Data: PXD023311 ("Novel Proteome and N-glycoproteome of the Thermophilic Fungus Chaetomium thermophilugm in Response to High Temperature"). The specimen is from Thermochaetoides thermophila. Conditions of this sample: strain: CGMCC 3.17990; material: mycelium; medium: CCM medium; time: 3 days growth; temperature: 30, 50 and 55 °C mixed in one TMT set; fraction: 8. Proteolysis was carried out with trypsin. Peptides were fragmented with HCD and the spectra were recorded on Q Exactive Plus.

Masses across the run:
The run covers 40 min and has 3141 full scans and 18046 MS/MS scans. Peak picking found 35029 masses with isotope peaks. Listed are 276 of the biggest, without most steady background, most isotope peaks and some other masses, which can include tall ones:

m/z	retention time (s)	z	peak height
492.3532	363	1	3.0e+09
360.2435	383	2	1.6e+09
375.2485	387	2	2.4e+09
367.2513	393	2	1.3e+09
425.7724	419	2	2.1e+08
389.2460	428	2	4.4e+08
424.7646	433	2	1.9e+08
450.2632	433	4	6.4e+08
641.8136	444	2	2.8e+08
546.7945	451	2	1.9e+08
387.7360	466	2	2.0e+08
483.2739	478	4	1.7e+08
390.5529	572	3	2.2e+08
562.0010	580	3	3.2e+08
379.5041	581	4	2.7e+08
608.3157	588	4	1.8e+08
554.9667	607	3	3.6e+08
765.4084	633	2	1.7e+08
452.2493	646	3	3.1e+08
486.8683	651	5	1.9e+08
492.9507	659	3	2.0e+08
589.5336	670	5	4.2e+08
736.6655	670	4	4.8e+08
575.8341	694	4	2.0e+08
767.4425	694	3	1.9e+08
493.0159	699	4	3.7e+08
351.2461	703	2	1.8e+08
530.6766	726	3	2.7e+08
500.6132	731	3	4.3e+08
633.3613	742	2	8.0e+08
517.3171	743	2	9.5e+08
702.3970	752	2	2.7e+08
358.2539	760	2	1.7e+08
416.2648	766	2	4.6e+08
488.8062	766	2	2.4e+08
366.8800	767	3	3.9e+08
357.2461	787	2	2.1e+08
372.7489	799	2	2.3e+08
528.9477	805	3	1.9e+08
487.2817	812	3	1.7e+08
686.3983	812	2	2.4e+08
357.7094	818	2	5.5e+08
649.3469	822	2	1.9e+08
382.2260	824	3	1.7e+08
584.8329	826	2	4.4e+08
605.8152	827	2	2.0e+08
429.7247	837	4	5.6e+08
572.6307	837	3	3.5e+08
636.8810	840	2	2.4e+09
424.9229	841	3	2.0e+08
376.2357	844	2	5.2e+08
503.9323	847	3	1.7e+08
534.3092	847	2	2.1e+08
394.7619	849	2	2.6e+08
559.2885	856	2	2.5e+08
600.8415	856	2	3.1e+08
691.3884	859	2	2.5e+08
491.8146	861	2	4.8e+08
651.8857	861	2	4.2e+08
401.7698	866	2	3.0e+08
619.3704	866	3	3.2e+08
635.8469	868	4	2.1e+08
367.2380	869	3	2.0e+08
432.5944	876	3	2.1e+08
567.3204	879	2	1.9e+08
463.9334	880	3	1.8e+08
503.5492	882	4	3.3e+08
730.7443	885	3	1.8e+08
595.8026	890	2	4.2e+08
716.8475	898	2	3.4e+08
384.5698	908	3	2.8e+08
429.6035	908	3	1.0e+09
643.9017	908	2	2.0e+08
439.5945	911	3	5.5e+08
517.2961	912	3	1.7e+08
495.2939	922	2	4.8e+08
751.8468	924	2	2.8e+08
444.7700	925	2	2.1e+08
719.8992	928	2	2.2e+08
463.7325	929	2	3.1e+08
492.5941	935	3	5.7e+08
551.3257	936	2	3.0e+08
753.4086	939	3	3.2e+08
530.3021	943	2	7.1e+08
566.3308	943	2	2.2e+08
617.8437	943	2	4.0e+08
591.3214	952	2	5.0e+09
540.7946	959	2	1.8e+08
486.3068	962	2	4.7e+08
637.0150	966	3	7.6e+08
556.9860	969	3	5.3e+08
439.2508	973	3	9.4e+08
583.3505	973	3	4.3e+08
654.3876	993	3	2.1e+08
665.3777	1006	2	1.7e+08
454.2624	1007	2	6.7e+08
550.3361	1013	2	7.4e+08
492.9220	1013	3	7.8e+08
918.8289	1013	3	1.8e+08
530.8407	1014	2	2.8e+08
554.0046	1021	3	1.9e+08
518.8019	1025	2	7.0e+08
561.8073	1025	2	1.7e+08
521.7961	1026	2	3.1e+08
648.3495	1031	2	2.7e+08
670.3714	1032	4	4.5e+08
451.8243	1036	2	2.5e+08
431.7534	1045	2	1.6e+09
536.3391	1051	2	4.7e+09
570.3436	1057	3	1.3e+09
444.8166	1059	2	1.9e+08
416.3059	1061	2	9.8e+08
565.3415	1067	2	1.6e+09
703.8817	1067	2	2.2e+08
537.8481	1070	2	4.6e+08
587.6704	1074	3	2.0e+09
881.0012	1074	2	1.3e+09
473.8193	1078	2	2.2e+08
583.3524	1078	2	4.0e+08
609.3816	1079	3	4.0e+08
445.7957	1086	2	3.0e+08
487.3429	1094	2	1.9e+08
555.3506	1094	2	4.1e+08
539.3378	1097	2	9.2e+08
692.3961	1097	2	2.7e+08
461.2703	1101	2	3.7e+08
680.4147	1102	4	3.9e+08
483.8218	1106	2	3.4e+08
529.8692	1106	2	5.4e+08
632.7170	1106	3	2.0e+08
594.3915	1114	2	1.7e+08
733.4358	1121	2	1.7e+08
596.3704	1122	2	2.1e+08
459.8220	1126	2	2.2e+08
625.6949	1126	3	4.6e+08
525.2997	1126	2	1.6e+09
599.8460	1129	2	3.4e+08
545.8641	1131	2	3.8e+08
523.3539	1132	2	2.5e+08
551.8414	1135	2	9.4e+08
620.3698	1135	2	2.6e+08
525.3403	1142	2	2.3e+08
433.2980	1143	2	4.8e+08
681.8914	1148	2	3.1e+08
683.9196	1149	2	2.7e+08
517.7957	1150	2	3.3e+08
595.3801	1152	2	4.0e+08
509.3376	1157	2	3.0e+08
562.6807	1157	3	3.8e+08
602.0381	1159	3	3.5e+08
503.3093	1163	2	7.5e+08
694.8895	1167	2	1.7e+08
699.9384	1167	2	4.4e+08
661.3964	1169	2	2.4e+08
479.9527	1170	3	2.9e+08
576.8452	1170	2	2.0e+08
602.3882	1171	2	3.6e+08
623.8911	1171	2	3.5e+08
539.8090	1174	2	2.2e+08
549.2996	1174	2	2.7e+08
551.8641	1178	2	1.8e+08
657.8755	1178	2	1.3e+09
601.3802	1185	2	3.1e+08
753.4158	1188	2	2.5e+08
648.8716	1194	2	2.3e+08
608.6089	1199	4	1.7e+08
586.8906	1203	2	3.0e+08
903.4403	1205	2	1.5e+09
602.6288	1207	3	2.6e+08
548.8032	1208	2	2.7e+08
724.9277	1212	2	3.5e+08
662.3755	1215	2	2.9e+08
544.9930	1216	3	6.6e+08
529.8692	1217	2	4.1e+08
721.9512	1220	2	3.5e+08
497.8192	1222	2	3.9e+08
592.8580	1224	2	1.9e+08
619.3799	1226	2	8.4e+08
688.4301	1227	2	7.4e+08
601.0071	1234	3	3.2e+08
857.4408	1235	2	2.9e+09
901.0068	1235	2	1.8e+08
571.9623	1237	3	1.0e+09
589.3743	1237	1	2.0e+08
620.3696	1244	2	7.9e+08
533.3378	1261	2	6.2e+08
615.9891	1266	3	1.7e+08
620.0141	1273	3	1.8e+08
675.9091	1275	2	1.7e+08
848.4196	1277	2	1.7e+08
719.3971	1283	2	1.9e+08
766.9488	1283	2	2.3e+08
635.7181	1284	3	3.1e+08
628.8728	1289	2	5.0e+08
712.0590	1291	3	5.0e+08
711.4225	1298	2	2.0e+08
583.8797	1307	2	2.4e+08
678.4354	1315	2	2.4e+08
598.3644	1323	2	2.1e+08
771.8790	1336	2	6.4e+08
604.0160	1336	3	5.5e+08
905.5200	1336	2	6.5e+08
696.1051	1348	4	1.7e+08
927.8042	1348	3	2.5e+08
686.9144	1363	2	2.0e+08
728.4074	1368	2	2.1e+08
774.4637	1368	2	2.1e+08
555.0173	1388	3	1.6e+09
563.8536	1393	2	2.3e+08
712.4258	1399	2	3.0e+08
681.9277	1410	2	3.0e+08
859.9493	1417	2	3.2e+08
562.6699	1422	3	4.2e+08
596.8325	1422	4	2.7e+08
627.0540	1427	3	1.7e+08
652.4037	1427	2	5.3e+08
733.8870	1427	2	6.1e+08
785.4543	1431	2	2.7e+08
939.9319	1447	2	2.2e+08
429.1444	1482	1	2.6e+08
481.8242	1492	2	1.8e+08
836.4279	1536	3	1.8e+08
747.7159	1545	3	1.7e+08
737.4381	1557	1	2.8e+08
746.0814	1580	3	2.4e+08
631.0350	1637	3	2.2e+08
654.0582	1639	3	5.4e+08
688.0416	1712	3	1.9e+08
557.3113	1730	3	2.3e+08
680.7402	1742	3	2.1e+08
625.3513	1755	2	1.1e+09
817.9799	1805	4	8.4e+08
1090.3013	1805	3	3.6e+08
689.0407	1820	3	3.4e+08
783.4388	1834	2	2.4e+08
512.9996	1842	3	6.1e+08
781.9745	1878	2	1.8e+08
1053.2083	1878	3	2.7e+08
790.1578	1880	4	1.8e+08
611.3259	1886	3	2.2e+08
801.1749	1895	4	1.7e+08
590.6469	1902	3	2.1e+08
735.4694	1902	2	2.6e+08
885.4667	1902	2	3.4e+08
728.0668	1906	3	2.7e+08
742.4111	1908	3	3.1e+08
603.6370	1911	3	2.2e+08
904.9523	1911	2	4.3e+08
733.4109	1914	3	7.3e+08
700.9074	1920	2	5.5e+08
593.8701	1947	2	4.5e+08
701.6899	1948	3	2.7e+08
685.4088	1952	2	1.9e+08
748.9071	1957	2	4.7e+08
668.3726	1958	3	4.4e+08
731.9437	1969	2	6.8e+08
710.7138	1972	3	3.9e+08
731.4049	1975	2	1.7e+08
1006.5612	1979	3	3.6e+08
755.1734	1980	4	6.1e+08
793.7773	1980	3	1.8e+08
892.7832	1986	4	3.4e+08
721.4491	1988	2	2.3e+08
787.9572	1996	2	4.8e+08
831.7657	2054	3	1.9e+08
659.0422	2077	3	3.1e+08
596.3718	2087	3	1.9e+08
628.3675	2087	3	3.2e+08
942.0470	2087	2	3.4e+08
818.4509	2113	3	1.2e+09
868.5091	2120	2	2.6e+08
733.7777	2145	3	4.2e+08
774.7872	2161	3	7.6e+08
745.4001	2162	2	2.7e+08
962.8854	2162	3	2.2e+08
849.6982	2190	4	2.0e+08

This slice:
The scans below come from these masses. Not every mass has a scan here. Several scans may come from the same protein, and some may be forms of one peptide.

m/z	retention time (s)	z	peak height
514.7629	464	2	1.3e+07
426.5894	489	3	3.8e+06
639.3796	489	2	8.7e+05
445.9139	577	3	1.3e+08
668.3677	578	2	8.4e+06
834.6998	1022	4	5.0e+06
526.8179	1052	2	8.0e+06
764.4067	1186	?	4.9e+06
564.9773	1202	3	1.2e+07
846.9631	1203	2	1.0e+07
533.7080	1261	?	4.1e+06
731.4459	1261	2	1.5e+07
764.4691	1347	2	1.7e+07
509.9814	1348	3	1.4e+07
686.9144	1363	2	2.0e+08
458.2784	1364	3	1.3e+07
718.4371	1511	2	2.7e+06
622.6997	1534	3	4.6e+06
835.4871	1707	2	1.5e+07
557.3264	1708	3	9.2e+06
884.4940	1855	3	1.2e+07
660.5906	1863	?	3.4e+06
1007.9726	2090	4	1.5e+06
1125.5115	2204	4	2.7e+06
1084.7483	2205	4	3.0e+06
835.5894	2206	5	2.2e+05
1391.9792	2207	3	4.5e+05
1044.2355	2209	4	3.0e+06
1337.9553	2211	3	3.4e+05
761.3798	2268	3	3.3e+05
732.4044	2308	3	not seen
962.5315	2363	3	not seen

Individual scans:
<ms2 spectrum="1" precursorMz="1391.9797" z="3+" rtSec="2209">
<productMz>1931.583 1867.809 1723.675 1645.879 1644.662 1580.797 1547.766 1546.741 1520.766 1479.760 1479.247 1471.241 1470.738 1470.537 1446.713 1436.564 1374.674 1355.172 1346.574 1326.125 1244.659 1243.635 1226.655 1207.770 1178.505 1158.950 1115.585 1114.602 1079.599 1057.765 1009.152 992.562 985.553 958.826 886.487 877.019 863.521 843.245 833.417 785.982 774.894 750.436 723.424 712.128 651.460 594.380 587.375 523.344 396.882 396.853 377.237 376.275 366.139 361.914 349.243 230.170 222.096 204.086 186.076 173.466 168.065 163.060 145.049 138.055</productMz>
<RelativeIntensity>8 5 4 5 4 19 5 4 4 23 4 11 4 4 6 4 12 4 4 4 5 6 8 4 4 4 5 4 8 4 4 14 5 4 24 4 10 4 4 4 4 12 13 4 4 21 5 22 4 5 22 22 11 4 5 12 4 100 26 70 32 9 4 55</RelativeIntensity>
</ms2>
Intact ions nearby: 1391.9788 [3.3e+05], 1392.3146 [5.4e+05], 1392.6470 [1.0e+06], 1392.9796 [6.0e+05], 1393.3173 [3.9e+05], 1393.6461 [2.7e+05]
First choice: [TMT6plex]-FPLYLESFN[Glycan:HexNAc2Hex5]ATAMEEVYEAFK[TMT6plex]
Match confidence: 0.90
Close rivals: -
Ions assigned: 376.28 (y1); 523.34 (y2); 594.38 (y3); 723.42 (y4); 886.49 (y5); 985.55 (y6); 1114.60 (y7); 1243.64 (y8); 1374.67 (y9); 377.24 (b1); 587.38 (b3); 750.44 (b4); 863.52 (b5); 992.56 (b6); 1079.60 (b7); 1226.66 (b8); 349.24 (a1); 138.06 (ox HexNAc fragment); 168.07 (ox HexNAc-2H2O); 186.08 (ox HexNAc-H2O); 204.09 (ox HexNAc); 366.14 (ox HexHexNAc); 1479.25 (Y0^2); 1580.80 (Y1^2); 230.17 (whole tag)

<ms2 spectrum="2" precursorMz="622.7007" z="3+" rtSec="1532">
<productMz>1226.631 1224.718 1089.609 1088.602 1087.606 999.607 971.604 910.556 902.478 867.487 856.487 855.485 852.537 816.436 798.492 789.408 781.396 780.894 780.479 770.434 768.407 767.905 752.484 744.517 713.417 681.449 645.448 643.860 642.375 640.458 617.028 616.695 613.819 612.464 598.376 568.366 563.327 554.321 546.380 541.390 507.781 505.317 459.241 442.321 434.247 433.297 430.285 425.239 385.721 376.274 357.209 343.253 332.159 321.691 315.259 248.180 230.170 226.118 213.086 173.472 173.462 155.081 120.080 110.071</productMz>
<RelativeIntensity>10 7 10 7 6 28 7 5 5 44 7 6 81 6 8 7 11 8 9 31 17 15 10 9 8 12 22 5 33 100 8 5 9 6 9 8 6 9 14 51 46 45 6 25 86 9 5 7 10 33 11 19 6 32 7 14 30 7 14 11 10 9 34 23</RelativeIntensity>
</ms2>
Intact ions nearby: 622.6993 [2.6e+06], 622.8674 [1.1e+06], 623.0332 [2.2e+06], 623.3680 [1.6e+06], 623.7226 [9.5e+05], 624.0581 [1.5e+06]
First choice: not identified

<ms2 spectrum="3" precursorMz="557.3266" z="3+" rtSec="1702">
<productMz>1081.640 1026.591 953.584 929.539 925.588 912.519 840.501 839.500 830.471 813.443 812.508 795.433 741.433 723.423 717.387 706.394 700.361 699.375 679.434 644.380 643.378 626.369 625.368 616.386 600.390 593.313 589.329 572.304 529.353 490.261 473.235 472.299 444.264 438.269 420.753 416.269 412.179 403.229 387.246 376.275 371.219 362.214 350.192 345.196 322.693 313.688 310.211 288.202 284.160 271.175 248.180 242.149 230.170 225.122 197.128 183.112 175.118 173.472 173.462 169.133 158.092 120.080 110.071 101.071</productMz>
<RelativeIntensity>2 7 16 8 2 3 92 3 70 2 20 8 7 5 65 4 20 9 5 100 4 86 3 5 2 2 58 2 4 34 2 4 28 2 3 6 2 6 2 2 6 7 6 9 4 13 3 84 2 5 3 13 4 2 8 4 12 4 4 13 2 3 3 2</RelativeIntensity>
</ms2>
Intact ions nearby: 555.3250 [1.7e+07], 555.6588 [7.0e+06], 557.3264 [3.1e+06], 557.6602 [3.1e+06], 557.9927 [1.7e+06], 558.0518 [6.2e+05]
First choice: [TMT6plex]-DVISPVLQVSDLR
Match confidence: 0.99
Close rivals: -
Ions assigned: 175.12 (y1); 288.20 (y2); 403.23 (y3); 490.26 (y4); 589.33 (y5); 717.39 (y6); 830.47 (y7); 929.54 (y8); 1026.59 (y9); 345.20 (b1); 444.26 (b2); 644.38 (b4); 741.43 (b5); 840.50 (b6); 953.58 (b7); 1081.64 (b8); 158.09 (y1-17); 271.18 (y2-17); 473.24 (y4-17); 572.30 (y5-17); 699.38 (y6-18); 700.36 (y6-17); 350.19 (y6-18^2); 813.44 (y7-17); 912.52 (y8-17); 626.37 (b4-18); 723.42 (b5-18); 416.27 (a2); 529.35 (a3); 616.39 (a4); 812.51 (a6); 925.59 (a7); 169.13 (internal PV-28); 197.13 (internal PV); 242.15 (internal LQ); 284.16 (internal SPV); 310.21 (internal PVL); 438.27 (internal PVLQ); 101.07 (Q immonium); 230.17 (whole tag)

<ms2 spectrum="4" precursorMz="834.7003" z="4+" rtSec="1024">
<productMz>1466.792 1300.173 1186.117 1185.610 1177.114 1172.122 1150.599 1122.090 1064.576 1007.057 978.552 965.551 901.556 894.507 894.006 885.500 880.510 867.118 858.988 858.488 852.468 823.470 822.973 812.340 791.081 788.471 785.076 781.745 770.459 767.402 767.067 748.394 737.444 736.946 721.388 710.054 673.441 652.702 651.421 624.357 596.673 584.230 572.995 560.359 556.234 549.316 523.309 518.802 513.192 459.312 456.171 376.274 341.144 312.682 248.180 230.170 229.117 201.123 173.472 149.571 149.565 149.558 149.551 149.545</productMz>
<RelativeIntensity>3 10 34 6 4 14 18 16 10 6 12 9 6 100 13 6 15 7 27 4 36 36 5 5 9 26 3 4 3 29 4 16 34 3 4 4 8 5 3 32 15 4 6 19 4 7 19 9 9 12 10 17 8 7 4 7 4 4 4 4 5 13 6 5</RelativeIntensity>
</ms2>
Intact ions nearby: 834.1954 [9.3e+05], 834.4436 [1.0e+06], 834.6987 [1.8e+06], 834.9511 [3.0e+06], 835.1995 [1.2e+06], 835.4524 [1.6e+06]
First choice: [TMT6plex]-VK[TMT6plex]K[TMT6plex]EEGDGDAAPAGDDGAIDLTM[Oxidation]K[TMT6plex]
Match confidence: 0.99
Close rivals: -
Ions assigned: 376.27 (y1); 523.31 (y2); 624.36 (y3); 312.68 (y3^2); 737.44 (y4); 852.47 (y5); 965.55 (y6); 518.80 (y7^2); 651.42 (b5^2); 823.47 (b9^2); 549.32 (b9^3); 858.99 (b10^2); 573.00 (b10^3); 894.51 (b11^2); 596.67 (b11^3); 978.55 (b13^2); 652.70 (b13^3); 1007.06 (b14^2); 1064.58 (b15^2); 710.05 (b15^3); 1122.09 (b16^2); 748.39 (b16^3); 1150.60 (b17^2); 767.40 (b17^3); 1186.12 (b18^2); 791.08 (b18^3); 1300.17 (b20^2); 867.12 (b20^3); 459.31 (y2-64); 560.36 (y3-64); 673.44 (y4-64); 788.47 (y5-64); 901.56 (y6-64); 885.50 (b11-18^2); 1177.11 (b18-18^2); 201.12 (internal ID-28); 229.12 (internal ID); 341.14 (internal PAGD); 456.17 (internal PAGDD); 513.19 (internal PAGDDG); 230.17 (whole tag)

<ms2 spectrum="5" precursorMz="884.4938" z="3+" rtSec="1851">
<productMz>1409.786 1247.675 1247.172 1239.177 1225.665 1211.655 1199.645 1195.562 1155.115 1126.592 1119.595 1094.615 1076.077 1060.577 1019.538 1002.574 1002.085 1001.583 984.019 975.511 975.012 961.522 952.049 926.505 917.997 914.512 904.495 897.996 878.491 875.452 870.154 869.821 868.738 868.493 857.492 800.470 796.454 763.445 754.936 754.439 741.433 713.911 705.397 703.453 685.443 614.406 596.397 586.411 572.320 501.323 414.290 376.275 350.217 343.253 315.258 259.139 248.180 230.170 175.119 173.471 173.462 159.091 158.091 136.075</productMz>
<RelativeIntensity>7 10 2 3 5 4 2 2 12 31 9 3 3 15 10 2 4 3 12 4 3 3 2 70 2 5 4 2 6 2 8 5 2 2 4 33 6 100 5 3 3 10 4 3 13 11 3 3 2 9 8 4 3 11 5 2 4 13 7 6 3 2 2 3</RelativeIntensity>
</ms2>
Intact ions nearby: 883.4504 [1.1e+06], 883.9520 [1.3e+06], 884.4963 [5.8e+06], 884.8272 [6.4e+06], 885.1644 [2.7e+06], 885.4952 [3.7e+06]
First choice: [TMT6plex]-LASIAN[Deamidated]GGPDVPLRPLTVWTSTR
Match confidence: 0.99
Close rivals: -
Ions assigned: 175.12 (y1); 1060.58 (y9); 713.91 (y12^2); 763.45 (y13^2); 898.00 (y16^2); 926.51 (y17^2); 984.02 (y18^2); 1019.54 (y19^2); 1076.08 (y20^2); 1119.60 (y21^2); 1155.12 (y22^2); 343.25 (b1); 414.29 (b2); 501.32 (b3); 614.41 (b4); 685.44 (b5); 800.47 (b6); 857.49 (b7); 914.51 (b8); 1126.59 (b10); 1225.67 (b11); 796.45 (b14^2); 952.05 (b17^2); 1001.58 (b18^2); 1094.62 (b19^2); 1239.18 (b22^2); 158.09 (y1-17); 259.14 (y2-17); 1199.65 (y10-17); 1409.79 (y12-17); 705.40 (y12-17^2); 754.44 (y13-18^2); 754.94 (y13-17^2); 918.00 (y17-17^2); 975.01 (y18-18^2); 975.51 (y18-17^2); 596.40 (b4-18); 315.26 (a1); 586.41 (a4); 878.49 (precursor-18^3); 159.09 (W immonium); 230.17 (whole tag); 1002.09 (b18^2 13C)

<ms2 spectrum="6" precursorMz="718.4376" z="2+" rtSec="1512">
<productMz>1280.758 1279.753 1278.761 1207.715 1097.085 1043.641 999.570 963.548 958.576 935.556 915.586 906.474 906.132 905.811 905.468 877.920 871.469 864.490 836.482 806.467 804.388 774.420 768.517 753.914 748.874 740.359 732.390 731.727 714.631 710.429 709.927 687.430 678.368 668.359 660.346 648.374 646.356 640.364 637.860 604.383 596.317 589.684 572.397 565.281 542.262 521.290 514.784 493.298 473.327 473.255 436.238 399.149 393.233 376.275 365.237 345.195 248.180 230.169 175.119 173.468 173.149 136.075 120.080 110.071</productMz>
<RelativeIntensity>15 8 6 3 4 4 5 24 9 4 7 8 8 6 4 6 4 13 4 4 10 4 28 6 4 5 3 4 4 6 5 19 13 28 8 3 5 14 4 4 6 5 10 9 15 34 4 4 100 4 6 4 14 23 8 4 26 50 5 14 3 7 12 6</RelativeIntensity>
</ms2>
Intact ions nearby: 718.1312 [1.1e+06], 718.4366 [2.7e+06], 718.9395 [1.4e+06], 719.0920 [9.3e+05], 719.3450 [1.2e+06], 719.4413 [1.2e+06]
First choice: [TMT6plex]-YQFPVVPK[TMT6plex]
Match confidence: 0.99
Close rivals: -
Ions assigned: 376.28 (y1); 473.33 (y2); 572.40 (y3); 768.52 (y5); 915.59 (y6); 1043.64 (y7); 393.23 (b1); 521.29 (b2); 668.36 (b3); 963.55 (b6); 365.24 (a1); 493.30 (a2); 640.36 (a3); 935.56 (a6); 709.93 (precursor-17^2); 120.08 (F immonium); 136.08 (Y immonium); 230.17 (whole tag); 710.43 (precursor-17^2 13C)

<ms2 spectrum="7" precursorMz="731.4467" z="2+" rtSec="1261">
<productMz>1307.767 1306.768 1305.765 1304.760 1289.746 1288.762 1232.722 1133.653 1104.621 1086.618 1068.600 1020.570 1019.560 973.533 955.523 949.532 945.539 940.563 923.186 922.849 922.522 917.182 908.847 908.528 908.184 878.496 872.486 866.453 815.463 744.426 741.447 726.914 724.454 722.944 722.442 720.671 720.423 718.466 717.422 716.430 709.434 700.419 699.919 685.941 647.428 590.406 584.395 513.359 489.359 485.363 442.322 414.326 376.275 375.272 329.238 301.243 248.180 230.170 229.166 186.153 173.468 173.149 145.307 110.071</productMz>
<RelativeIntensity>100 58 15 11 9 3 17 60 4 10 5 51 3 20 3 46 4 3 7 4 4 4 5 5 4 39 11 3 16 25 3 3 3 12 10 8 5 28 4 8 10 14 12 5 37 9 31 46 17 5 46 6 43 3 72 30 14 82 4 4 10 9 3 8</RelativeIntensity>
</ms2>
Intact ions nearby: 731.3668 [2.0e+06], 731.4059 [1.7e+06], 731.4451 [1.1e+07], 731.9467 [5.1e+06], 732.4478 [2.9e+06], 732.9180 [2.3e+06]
First choice: [TMT6plex]-VLAAC[Carbamidomethyl]AGTLK[TMT6plex]
Match confidence: 0.99
Close rivals: -
Ions assigned: 376.28 (y1); 489.36 (y2); 590.41 (y3); 647.43 (y4); 718.47 (y5); 878.50 (y6); 949.53 (y7); 1020.57 (y8); 1133.65 (y9); 329.24 (b1); 442.32 (b2); 513.36 (b3); 584.40 (b4); 744.43 (b5); 815.46 (b6); 872.49 (b7); 973.53 (b8); 1086.62 (b9); 955.52 (b8-18); 1068.60 (b9-18); 301.24 (a1); 414.33 (a2); 485.36 (a3); 716.43 (a5); 945.54 (a8); 722.44 (precursor-18^2); 230.17 (whole tag); 722.94 (precursor-18^2 13C)

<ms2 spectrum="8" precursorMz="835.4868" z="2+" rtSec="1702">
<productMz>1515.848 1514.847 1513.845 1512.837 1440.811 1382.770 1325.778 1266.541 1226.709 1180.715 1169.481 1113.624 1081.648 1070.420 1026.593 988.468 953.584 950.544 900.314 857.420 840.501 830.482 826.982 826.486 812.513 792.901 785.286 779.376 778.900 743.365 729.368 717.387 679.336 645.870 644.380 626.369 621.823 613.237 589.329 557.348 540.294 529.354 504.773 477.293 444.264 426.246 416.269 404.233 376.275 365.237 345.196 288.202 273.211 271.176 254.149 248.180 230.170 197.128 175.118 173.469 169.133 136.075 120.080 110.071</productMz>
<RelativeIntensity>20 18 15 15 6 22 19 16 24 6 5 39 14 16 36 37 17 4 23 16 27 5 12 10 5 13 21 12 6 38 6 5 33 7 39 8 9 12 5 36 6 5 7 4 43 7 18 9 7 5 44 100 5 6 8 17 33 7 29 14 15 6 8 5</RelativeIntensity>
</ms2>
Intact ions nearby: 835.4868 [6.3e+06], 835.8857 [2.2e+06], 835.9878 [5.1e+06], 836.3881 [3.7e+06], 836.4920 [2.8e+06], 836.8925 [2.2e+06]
The same neutral mass as scan 3, in a different charge state and at about the same time. Recurring here: that scan's b6, b7, b8, y1, y2, y5, y6 and y9.
First choice: [TMT6plex]-DVISPVLQVSDLR
Match confidence: 0.99
Close rivals: -
Ions assigned: 175.12 (y1); 288.20 (y2); 589.33 (y5); 717.39 (y6); 1026.59 (y9); 1113.62 (y10); 1226.71 (y11); 1325.78 (y12); 345.20 (b1); 444.26 (b2); 557.35 (b3); 644.38 (b4); 840.50 (b6); 953.58 (b7); 1081.65 (b8); 1180.72 (b9); 1382.77 (b11); 271.18 (y2-17); 626.37 (b4-18); 416.27 (a2); 529.35 (a3); 826.49 (precursor-18^2); 169.13 (internal PV-28); 197.13 (internal PV); 230.17 (whole tag); 826.98 (precursor-18^2 13C)

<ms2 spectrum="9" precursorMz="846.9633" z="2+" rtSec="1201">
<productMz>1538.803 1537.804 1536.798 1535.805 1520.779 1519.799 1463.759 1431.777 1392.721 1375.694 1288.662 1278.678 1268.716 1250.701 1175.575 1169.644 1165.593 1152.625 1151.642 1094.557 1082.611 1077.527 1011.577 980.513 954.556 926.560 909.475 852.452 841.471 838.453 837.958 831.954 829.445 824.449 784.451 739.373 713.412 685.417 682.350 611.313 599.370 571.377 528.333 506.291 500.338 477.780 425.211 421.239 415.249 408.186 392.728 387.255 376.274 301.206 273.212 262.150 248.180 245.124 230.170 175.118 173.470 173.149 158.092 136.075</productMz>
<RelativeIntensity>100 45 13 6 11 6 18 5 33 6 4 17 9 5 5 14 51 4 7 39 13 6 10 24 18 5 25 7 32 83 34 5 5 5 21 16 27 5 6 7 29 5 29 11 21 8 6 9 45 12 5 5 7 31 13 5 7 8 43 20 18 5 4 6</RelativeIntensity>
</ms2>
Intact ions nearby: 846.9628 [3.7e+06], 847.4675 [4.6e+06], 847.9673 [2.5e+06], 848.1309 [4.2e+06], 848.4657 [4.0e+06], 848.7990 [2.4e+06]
First choice: [TMT6plex]-ANLANAGLGASVYSR
Match confidence: 0.99
Close rivals: -
Ions assigned: 175.12 (y1); 262.15 (y2); 425.21 (y3); 611.31 (y5); 682.35 (y6); 739.37 (y7); 852.45 (y8); 909.48 (y9); 980.51 (y10); 1094.56 (y11); 1165.59 (y12); 1278.68 (y13); 1392.72 (y14); 301.21 (b1); 415.25 (b2); 528.33 (b3); 599.37 (b4); 713.41 (b5); 784.45 (b6); 841.47 (b7); 954.56 (b8); 1011.58 (b9); 1082.61 (b10); 1169.64 (b11); 1268.72 (b12); 1431.78 (b13); 158.09 (y1-17); 245.12 (y2-17); 408.19 (y3-17); 1077.53 (y11-17); 1375.69 (y14-17); 824.45 (b7-17); 1151.64 (b11-18); 1152.63 (b11-17); 1250.70 (b12-18); 273.21 (a1); 387.26 (a2); 500.34 (a3); 571.38 (a4); 685.42 (a5); 926.56 (a8); 837.96 (precursor-18^2); 838.45 (precursor-17^2); 136.08 (Y immonium); 230.17 (whole tag)

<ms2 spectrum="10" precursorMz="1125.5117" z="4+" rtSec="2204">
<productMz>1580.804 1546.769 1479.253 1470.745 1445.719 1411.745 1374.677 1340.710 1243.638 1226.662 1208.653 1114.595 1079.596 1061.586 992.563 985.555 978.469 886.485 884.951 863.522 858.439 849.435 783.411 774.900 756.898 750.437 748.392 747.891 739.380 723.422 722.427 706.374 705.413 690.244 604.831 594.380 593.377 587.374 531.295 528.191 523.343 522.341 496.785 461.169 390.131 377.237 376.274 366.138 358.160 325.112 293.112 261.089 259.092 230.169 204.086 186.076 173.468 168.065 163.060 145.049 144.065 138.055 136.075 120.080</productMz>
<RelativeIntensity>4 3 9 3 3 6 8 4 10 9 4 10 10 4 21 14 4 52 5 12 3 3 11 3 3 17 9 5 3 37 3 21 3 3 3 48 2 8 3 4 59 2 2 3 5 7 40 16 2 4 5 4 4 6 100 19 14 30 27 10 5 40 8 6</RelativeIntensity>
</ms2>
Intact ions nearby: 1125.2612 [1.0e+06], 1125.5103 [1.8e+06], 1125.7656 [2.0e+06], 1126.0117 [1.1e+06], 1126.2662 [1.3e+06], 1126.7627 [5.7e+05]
First choice: [TMT6plex]-FPLYLESFN[Glycan:HexNAc2Hex7]ATAMEEVYEAFK[TMT6plex] picked at isotope +1
Match confidence: 0.90
Close rivals: -
Ions assigned: 376.27 (y1); 523.34 (y2); 594.38 (y3); 723.42 (y4); 886.49 (y5); 985.56 (y6); 1114.60 (y7); 1243.64 (y8); 1374.68 (y9); 1445.72 (y10); 1546.77 (y11); 377.24 (b1); 587.37 (b3); 750.44 (b4); 863.52 (b5); 992.56 (b6); 1079.60 (b7); 1226.66 (b8); 1340.71 (b9); 1411.75 (b10); 705.41 (y4-18); 1061.59 (b7-18); 1208.65 (b8-18); 138.06 (ox HexNAc fragment); 144.07 (ox HexNAc fragment); 168.07 (ox HexNAc-2H2O); 186.08 (ox HexNAc-H2O); 204.09 (ox HexNAc); 366.14 (ox HexHexNAc); 528.19 (ox Hex2HexNAc); 1479.25 (Y0^2); 1580.80 (Y1^2); 259.09 (internal EE); 261.09 (internal ME); 293.11 (internal YE); 358.16 (internal EEV); 390.13 (internal MEE); 461.17 (internal AMEE); 120.08 (F immonium); 136.08 (Y immonium); 230.17 (whole tag)

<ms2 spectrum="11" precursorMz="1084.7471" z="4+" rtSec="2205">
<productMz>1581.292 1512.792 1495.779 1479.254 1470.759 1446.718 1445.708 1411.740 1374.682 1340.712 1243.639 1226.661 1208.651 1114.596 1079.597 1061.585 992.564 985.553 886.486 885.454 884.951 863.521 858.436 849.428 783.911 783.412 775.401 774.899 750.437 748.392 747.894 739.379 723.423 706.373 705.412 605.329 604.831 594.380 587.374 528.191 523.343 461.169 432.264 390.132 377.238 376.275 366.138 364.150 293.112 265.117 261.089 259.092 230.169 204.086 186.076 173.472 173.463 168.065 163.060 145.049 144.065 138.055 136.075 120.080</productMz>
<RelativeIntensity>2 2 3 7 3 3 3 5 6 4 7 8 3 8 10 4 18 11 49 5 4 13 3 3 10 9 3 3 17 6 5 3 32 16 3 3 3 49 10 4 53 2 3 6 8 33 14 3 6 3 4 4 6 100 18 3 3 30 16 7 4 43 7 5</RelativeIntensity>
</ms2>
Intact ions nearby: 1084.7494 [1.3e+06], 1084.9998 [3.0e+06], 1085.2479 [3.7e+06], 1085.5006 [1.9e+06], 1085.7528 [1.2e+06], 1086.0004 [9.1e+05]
First choice: unassigned

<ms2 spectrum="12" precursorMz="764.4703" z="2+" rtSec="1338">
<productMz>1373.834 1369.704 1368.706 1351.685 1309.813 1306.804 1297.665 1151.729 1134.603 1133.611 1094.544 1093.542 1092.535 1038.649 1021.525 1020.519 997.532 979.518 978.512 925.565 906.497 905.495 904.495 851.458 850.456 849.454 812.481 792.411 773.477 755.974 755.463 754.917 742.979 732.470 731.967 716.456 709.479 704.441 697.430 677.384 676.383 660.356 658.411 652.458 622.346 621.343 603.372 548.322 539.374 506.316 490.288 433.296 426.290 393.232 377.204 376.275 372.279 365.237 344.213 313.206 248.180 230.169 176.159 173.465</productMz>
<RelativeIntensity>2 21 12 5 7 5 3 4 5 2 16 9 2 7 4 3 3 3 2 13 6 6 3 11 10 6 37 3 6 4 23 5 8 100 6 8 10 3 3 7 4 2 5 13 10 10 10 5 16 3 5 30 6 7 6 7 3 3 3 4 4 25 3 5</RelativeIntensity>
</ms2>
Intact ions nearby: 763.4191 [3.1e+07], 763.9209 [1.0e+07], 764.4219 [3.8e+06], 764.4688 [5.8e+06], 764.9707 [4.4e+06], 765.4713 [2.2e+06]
First choice: [TMT6plex]-M[Oxidation]ILIGPPGAGK[TMT6plex]
Match confidence: 0.99
Close rivals: -
Ions assigned: 376.28 (y1); 433.30 (y2); 658.41 (y5); 755.46 (y6); 812.48 (y7); 925.57 (y8); 1038.65 (y9); 1151.73 (y10); 377.20 (b1); 490.29 (b2); 603.37 (b3); 716.46 (b4); 773.48 (b5); 426.29 (b2-64); 539.37 (b3-64); 652.46 (b4-64); 709.48 (b5-64); 732.47 (precursor-64^2); 230.17 (whole tag)

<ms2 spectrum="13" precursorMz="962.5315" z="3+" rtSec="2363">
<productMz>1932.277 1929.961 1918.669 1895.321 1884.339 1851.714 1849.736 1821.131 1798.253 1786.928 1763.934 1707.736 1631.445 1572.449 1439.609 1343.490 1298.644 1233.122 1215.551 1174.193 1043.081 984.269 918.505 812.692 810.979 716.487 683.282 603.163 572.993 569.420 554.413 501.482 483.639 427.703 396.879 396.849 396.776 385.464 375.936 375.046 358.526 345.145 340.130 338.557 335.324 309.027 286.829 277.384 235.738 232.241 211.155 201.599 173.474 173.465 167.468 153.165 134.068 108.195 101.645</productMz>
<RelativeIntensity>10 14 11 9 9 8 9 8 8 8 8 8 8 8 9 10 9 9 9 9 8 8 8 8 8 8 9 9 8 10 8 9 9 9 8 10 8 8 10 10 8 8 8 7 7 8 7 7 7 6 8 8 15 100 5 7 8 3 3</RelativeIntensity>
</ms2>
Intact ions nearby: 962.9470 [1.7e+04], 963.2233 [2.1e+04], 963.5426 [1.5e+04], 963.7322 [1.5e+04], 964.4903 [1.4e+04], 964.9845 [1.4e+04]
First choice: unassigned

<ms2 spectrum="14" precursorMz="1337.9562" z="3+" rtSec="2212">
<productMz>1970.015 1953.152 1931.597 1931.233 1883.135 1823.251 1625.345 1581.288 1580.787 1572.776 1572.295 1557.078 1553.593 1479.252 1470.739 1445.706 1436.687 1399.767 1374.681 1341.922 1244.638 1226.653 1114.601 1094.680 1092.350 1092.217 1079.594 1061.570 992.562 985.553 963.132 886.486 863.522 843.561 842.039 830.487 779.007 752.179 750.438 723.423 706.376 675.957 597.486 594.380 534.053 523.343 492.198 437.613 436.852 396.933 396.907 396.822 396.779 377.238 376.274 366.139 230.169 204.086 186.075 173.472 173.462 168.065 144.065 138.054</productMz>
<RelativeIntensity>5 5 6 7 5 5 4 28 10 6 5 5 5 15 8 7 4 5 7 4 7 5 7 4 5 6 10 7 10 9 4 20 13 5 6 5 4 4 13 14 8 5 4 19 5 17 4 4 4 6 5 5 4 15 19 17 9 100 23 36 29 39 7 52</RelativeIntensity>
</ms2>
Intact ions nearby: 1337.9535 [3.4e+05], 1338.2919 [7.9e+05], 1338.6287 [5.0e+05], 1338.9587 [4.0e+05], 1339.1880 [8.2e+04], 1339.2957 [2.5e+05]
First choice: [TMT6plex]-FPLYLESFN[Glycan:HexNAc2Hex4]ATAMEEVYEAFK[TMT6plex]
Match confidence: 0.90
Close rivals: -
Ions assigned: 376.27 (y1); 523.34 (y2); 594.38 (y3); 723.42 (y4); 886.49 (y5); 985.55 (y6); 1114.60 (y7); 1374.68 (y9); 1445.71 (y10); 377.24 (b1); 750.44 (b4); 863.52 (b5); 992.56 (b6); 1079.59 (b7); 1226.65 (b8); 138.05 (ox HexNAc fragment); 144.07 (ox HexNAc fragment); 168.07 (ox HexNAc-2H2O); 186.08 (ox HexNAc-H2O); 204.09 (ox HexNAc); 366.14 (ox HexHexNAc); 1479.25 (Y0^2); 1580.79 (Y1^2); 230.17 (whole tag); 1581.29 (Y1^2 13C)

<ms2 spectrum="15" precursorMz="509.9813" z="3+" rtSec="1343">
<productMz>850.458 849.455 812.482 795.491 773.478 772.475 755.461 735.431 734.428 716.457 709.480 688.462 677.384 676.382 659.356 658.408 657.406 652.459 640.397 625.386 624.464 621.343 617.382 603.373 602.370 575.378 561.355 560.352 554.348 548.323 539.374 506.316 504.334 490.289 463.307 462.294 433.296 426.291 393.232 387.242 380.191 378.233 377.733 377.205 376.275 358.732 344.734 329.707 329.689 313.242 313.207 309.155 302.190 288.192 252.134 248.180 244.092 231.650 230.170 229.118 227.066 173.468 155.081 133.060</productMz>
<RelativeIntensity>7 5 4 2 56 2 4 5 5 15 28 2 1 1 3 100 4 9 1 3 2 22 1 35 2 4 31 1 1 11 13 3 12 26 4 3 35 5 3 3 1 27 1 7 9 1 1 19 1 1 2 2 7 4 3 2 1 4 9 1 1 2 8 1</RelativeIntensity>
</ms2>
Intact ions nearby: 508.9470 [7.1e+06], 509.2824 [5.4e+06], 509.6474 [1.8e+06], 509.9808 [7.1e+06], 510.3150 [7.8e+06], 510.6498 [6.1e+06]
Same neutral mass as scan 12, at another charge and at about the same time. Shared peaks include scan 12's b3, b4, b5, y1, y2, y5, y6 and y7.
First choice: [TMT6plex]-M[Oxidation]ILIGPPGAGK[TMT6plex]
Match confidence: 0.99
Close rivals: -
Ions assigned: 376.28 (y1); 433.30 (y2); 504.33 (y3); 561.36 (y4); 658.41 (y5); 329.71 (y5^2); 755.46 (y6); 378.23 (y6^2); 812.48 (y7); 377.21 (b1); 490.29 (b2); 603.37 (b3); 716.46 (b4); 773.48 (b5); 426.29 (b2-64); 539.37 (b3-64); 652.46 (b4-64); 709.48 (b5-64); 462.29 (a2); 575.38 (a3); 688.46 (a4); 155.08 (internal GP); 252.13 (internal GPP); 309.16 (internal GPPG); 380.19 (internal PPGAG); 230.17 (whole tag)

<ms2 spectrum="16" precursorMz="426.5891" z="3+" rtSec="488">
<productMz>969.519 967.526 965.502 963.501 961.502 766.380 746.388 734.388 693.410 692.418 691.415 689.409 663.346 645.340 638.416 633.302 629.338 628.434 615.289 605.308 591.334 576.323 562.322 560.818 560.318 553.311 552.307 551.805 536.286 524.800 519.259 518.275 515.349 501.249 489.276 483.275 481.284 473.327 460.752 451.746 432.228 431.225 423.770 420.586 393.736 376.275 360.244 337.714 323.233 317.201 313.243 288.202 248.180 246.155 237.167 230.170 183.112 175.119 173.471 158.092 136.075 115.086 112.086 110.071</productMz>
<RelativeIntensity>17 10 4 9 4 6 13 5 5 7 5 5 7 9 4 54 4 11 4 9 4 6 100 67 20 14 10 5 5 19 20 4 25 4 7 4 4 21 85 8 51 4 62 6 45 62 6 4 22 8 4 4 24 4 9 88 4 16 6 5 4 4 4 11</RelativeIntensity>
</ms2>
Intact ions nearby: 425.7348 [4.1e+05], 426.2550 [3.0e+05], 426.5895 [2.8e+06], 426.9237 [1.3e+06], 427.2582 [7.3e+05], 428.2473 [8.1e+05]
First choice: [TMT6plex]-SN[Deamidated]SNLRK[TMT6plex]
Match confidence: 0.99
Close rivals: -
Ions assigned: 376.28 (y1); 323.23 (y3^2); 423.77 (y5^2); 481.28 (y6^2); 317.20 (b1); 432.23 (b2); 519.26 (b3); 633.30 (b4); 746.39 (b5); 451.75 (b6^2); 515.35 (y2-17); 628.43 (y3-17); 501.25 (b3-18); 615.29 (b4-18); 605.31 (a4); 420.59 (precursor-18^3); 112.09 (R-17 immonium); 230.17 (whole tag)

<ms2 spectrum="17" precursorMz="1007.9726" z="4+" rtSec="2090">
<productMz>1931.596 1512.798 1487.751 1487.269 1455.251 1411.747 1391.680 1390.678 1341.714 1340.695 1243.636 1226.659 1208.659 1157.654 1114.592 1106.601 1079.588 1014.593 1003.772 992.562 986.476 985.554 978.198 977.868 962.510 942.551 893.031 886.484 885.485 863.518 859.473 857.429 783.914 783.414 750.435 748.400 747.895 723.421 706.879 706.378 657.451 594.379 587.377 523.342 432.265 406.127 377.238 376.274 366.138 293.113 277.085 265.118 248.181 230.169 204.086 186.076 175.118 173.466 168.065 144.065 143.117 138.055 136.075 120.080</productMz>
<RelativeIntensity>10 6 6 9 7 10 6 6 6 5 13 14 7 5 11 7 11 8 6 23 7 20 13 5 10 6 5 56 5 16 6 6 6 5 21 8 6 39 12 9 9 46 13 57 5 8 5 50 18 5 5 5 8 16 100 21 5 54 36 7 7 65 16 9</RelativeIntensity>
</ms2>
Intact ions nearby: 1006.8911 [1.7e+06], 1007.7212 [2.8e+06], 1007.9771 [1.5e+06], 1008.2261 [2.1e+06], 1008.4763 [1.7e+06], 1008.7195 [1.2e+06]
First choice: no reliable match

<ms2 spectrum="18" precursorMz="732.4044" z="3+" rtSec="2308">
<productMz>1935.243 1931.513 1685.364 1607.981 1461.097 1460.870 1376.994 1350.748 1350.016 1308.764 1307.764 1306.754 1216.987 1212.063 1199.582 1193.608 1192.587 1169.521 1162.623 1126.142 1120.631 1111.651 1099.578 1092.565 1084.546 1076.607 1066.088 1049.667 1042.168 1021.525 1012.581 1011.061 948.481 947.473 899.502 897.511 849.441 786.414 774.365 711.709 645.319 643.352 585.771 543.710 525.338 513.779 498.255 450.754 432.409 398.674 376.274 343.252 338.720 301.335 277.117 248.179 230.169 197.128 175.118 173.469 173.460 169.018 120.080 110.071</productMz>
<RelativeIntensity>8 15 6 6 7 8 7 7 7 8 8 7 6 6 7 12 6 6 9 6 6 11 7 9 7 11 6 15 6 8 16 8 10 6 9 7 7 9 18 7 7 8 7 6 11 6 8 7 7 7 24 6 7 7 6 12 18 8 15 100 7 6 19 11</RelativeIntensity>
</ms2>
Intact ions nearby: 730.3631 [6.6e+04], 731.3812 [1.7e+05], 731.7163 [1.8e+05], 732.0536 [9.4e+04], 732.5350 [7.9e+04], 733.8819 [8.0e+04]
First choice: no confident match

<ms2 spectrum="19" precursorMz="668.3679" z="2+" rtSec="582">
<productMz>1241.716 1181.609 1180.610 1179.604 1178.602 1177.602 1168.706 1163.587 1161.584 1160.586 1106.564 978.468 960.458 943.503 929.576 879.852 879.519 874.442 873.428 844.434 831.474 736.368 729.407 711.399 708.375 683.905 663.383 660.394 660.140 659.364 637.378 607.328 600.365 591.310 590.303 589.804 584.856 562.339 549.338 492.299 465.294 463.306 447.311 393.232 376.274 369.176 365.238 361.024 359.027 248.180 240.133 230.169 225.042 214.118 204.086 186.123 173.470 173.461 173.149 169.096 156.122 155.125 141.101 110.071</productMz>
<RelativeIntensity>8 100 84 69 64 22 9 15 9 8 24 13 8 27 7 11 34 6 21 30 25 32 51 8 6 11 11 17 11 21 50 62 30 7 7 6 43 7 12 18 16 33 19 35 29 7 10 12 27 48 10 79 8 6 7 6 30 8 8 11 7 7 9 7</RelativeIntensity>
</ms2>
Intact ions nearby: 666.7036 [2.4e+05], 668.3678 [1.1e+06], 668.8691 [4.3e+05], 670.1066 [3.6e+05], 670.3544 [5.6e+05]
First choice: [TMT6plex]-YVDEHSK[TMT6plex]
Match confidence: 0.99
Close rivals: -
Ions assigned: 376.27 (y1); 463.31 (y2); 600.37 (y3); 729.41 (y4); 844.43 (y5); 943.50 (y6); 393.23 (b1); 492.30 (b2); 607.33 (b3); 736.37 (b4); 873.43 (b5); 960.46 (b6); 711.40 (y4-18); 365.24 (a1); 708.38 (a4); 659.36 (precursor-18^2); 110.07 (H immonium); 230.17 (whole tag)

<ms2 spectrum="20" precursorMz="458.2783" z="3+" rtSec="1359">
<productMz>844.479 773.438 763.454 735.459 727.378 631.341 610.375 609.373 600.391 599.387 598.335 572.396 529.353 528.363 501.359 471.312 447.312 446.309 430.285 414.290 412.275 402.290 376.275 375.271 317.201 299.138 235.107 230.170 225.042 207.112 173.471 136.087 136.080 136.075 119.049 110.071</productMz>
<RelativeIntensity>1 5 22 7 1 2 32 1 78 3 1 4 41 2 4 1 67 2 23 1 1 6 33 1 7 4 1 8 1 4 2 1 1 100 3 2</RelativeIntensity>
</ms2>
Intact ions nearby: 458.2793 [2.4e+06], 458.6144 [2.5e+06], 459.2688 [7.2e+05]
First choice: [TMT6plex]-SIVAYYAK[TMT6plex]
Match confidence: 0.99
Close rivals: -
Ions assigned: 376.28 (y1); 447.31 (y2); 610.38 (y3); 773.44 (y4); 844.48 (y5); 317.20 (b1); 430.29 (b2); 529.35 (b3); 600.39 (b4); 763.45 (b5); 412.28 (b2-18); 402.29 (a2); 501.36 (a3); 572.40 (a4); 735.46 (a5); 207.11 (internal AY-28); 235.11 (internal AY); 136.08 (Y immonium); 230.17 (whole tag)

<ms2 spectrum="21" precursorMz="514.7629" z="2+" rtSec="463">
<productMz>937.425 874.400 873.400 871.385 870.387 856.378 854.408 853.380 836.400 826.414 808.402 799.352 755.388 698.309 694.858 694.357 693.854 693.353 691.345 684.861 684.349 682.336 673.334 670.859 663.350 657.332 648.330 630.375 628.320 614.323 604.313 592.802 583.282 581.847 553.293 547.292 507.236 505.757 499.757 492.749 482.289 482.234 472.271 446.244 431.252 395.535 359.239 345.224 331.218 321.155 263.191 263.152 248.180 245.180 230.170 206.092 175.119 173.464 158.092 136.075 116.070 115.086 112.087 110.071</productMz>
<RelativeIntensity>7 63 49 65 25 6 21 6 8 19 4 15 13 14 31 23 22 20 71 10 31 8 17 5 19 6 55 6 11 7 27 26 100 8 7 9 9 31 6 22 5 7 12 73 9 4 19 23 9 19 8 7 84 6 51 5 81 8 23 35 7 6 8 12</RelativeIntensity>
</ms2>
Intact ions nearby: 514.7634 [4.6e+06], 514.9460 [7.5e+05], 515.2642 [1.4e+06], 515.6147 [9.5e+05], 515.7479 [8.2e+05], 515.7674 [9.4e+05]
First choice: [TMT6plex]-TDTGSYR
Match confidence: 0.99
Close rivals: -
Ions assigned: 175.12 (y1); 482.23 (y4); 583.28 (y5); 698.31 (y6); 331.22 (b1); 446.24 (b2); 547.29 (b3); 604.31 (b4); 691.35 (b5); 854.41 (b6); 158.09 (y1-17); 321.16 (y2-17); 673.33 (b5-18); 836.40 (b6-18); 663.35 (a5); 826.41 (a6); 505.76 (precursor-18^2); 112.09 (R-17 immonium); 136.08 (Y immonium); 230.17 (whole tag)

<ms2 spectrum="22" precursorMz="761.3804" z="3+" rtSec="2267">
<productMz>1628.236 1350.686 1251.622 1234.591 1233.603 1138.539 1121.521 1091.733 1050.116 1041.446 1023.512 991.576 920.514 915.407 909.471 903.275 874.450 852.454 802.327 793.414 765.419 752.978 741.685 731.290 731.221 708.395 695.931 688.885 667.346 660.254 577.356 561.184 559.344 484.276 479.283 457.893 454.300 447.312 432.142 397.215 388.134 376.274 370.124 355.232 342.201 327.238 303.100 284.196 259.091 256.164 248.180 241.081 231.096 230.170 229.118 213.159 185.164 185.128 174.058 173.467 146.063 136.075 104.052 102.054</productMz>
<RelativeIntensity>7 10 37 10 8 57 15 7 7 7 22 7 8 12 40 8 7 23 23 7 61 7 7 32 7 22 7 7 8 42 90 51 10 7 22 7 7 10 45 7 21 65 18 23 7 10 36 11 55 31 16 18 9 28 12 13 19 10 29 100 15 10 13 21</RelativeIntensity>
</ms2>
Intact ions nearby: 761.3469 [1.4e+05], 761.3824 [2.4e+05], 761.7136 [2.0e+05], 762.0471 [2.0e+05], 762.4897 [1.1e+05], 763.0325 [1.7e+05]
First choice: no reliable match

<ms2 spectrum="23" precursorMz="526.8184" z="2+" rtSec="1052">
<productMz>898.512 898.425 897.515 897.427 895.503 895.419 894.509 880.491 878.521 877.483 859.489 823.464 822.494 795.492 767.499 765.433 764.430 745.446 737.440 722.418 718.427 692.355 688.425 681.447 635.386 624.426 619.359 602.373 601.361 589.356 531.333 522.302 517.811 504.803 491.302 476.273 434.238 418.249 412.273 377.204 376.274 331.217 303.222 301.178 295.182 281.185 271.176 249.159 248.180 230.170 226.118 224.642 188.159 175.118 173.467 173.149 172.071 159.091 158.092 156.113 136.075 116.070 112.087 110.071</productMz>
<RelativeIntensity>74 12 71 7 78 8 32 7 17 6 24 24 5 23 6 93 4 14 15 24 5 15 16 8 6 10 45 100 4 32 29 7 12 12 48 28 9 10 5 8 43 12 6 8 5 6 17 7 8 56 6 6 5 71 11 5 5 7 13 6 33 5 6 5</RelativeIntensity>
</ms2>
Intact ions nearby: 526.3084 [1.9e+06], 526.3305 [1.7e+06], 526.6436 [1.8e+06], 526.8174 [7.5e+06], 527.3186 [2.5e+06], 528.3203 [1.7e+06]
First choice: [TMT6plex]-TSLAYIR
Match confidence: 0.99
Close rivals: -
Ions assigned: 175.12 (y1); 522.30 (y4); 635.39 (y5); 722.42 (y6); 331.22 (b1); 418.25 (b2); 531.33 (b3); 602.37 (b4); 765.43 (b5); 878.52 (b6); 158.09 (y1-17); 271.18 (y2-17); 434.24 (y3-17); 303.22 (a1); 737.44 (a5); 517.81 (precursor-18^2); 112.09 (R-17 immonium); 136.08 (Y immonium); 230.17 (whole tag)

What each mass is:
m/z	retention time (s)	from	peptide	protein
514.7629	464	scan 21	[TMT6plex]-TDTGSYR	Putative transporter protein (G0S312)
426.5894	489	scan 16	[TMT6plex]-SN[Deamidated]SNLRK[TMT6plex]	Putative transporter protein (G0S312)
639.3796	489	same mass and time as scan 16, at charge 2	[TMT6plex]-SN[Deamidated]SNLRK[TMT6plex]	Putative transporter protein (G0S312)
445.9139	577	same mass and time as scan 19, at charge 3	[TMT6plex]-YVDEHSK[TMT6plex]	40S ribosomal protein S16-like protein (G0SBR7)
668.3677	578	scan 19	[TMT6plex]-YVDEHSK[TMT6plex]	40S ribosomal protein S16-like protein (G0SBR7)
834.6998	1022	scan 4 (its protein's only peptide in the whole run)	[TMT6plex]-VK[TMT6plex]K[TMT6plex]EEGDGDAAPAGDDGAIDLTM[Oxidation]K[TMT6plex]	Initiation factor 2 beta-like protein (G0SDC3) (rests on one peptide)
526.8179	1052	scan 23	[TMT6plex]-TSLAYIR	Uncharacterized protein (G0SE67)
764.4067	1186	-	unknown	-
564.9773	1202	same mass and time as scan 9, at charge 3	[TMT6plex]-ANLANAGLGASVYSR	aldehyde dehydrogenase (NAD(+)) (G0RZ29)
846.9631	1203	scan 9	[TMT6plex]-ANLANAGLGASVYSR	aldehyde dehydrogenase (NAD(+)) (G0RZ29)
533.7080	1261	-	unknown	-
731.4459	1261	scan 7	[TMT6plex]-VLAAC[Carbamidomethyl]AGTLK[TMT6plex]	aldehyde dehydrogenase (NAD(+)) (G0RZ29)
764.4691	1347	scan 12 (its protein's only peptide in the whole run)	[TMT6plex]-M[Oxidation]ILIGPPGAGK[TMT6plex]	ADK1 (rests on one peptide)
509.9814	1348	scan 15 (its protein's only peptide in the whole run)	[TMT6plex]-M[Oxidation]ILIGPPGAGK[TMT6plex]	ADK1 (rests on one peptide)
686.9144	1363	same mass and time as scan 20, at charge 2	[TMT6plex]-SIVAYYAK[TMT6plex]	40S ribosomal protein S16-like protein (G0SBR7)
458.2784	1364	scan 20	[TMT6plex]-SIVAYYAK[TMT6plex]	40S ribosomal protein S16-like protein (G0SBR7)
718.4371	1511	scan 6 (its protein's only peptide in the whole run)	[TMT6plex]-YQFPVVPK[TMT6plex]	Endosomal peripheral membrane protein (G0SAB9) (rests on one peptide)
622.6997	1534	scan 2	unknown	-
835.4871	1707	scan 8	[TMT6plex]-DVISPVLQVSDLR	Uncharacterized protein (G0SE67)
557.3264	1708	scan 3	[TMT6plex]-DVISPVLQVSDLR	Uncharacterized protein (G0SE67)
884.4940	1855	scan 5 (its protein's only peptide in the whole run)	[TMT6plex]-LASIAN[Deamidated]GGPDVPLRPLTVWTSTR	6-phosphofructo-2-kinase/fructose-2, 6-bisphosphatase-like protein (G0S7S1) (rests on one peptide)
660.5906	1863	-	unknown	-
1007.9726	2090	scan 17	unknown	-
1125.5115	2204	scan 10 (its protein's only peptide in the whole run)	[TMT6plex]-FPLYLESFN[Glycan:HexNAc2Hex7]ATAMEEVYEAFK[TMT6plex] picked at isotope +1	Putative FAD binding protein (G0S9Q6) (rests on one peptide)
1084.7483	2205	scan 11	unknown	-
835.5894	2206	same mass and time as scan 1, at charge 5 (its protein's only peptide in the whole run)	[TMT6plex]-FPLYLESFN[Glycan:HexNAc2Hex5]ATAMEEVYEAFK[TMT6plex]	Putative FAD binding protein (G0S9Q6) (rests on one peptide)
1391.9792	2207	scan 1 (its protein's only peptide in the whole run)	[TMT6plex]-FPLYLESFN[Glycan:HexNAc2Hex5]ATAMEEVYEAFK[TMT6plex]	Putative FAD binding protein (G0S9Q6) (rests on one peptide)
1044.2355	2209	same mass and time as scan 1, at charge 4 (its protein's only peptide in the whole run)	[TMT6plex]-FPLYLESFN[Glycan:HexNAc2Hex5]ATAMEEVYEAFK[TMT6plex]	Putative FAD binding protein (G0S9Q6) (rests on one peptide)
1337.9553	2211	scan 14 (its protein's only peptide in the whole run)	[TMT6plex]-FPLYLESFN[Glycan:HexNAc2Hex4]ATAMEEVYEAFK[TMT6plex]	Putative FAD binding protein (G0S9Q6) (rests on one peptide)
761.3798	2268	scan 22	unknown	-
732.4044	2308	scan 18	unknown	-
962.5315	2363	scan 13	unknown	-

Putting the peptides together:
- Scans 3, 8 and 23: 2 peptides of Uncharacterized protein (CTHT_0062650, G0SE67, Chaetomium thermophilum). These scans cover residues 65-77 and 489-495 of its 716 residues.
- Scans 7 and 9: 2 peptides of aldehyde dehydrogenase (NAD(+)) (CTHT_0001500, G0RZ29, Chaetomium thermophilum). These scans cover residues 228-237 and 399-413 of its 474 residues.
- Scans 16 and 21: 2 peptides of Putative transporter protein (CTHT_0019260, G0S312, Chaetomium thermophilum). These scans cover residues 322-328 and 419-425 of its 680 residues.
- Scans 19 and 20: 2 peptides of 40S ribosomal protein S16-like protein (CTHT_0054540, G0SBR7, Chaetomium thermophilum). These scans cover residues 88-102 of its 143 residues.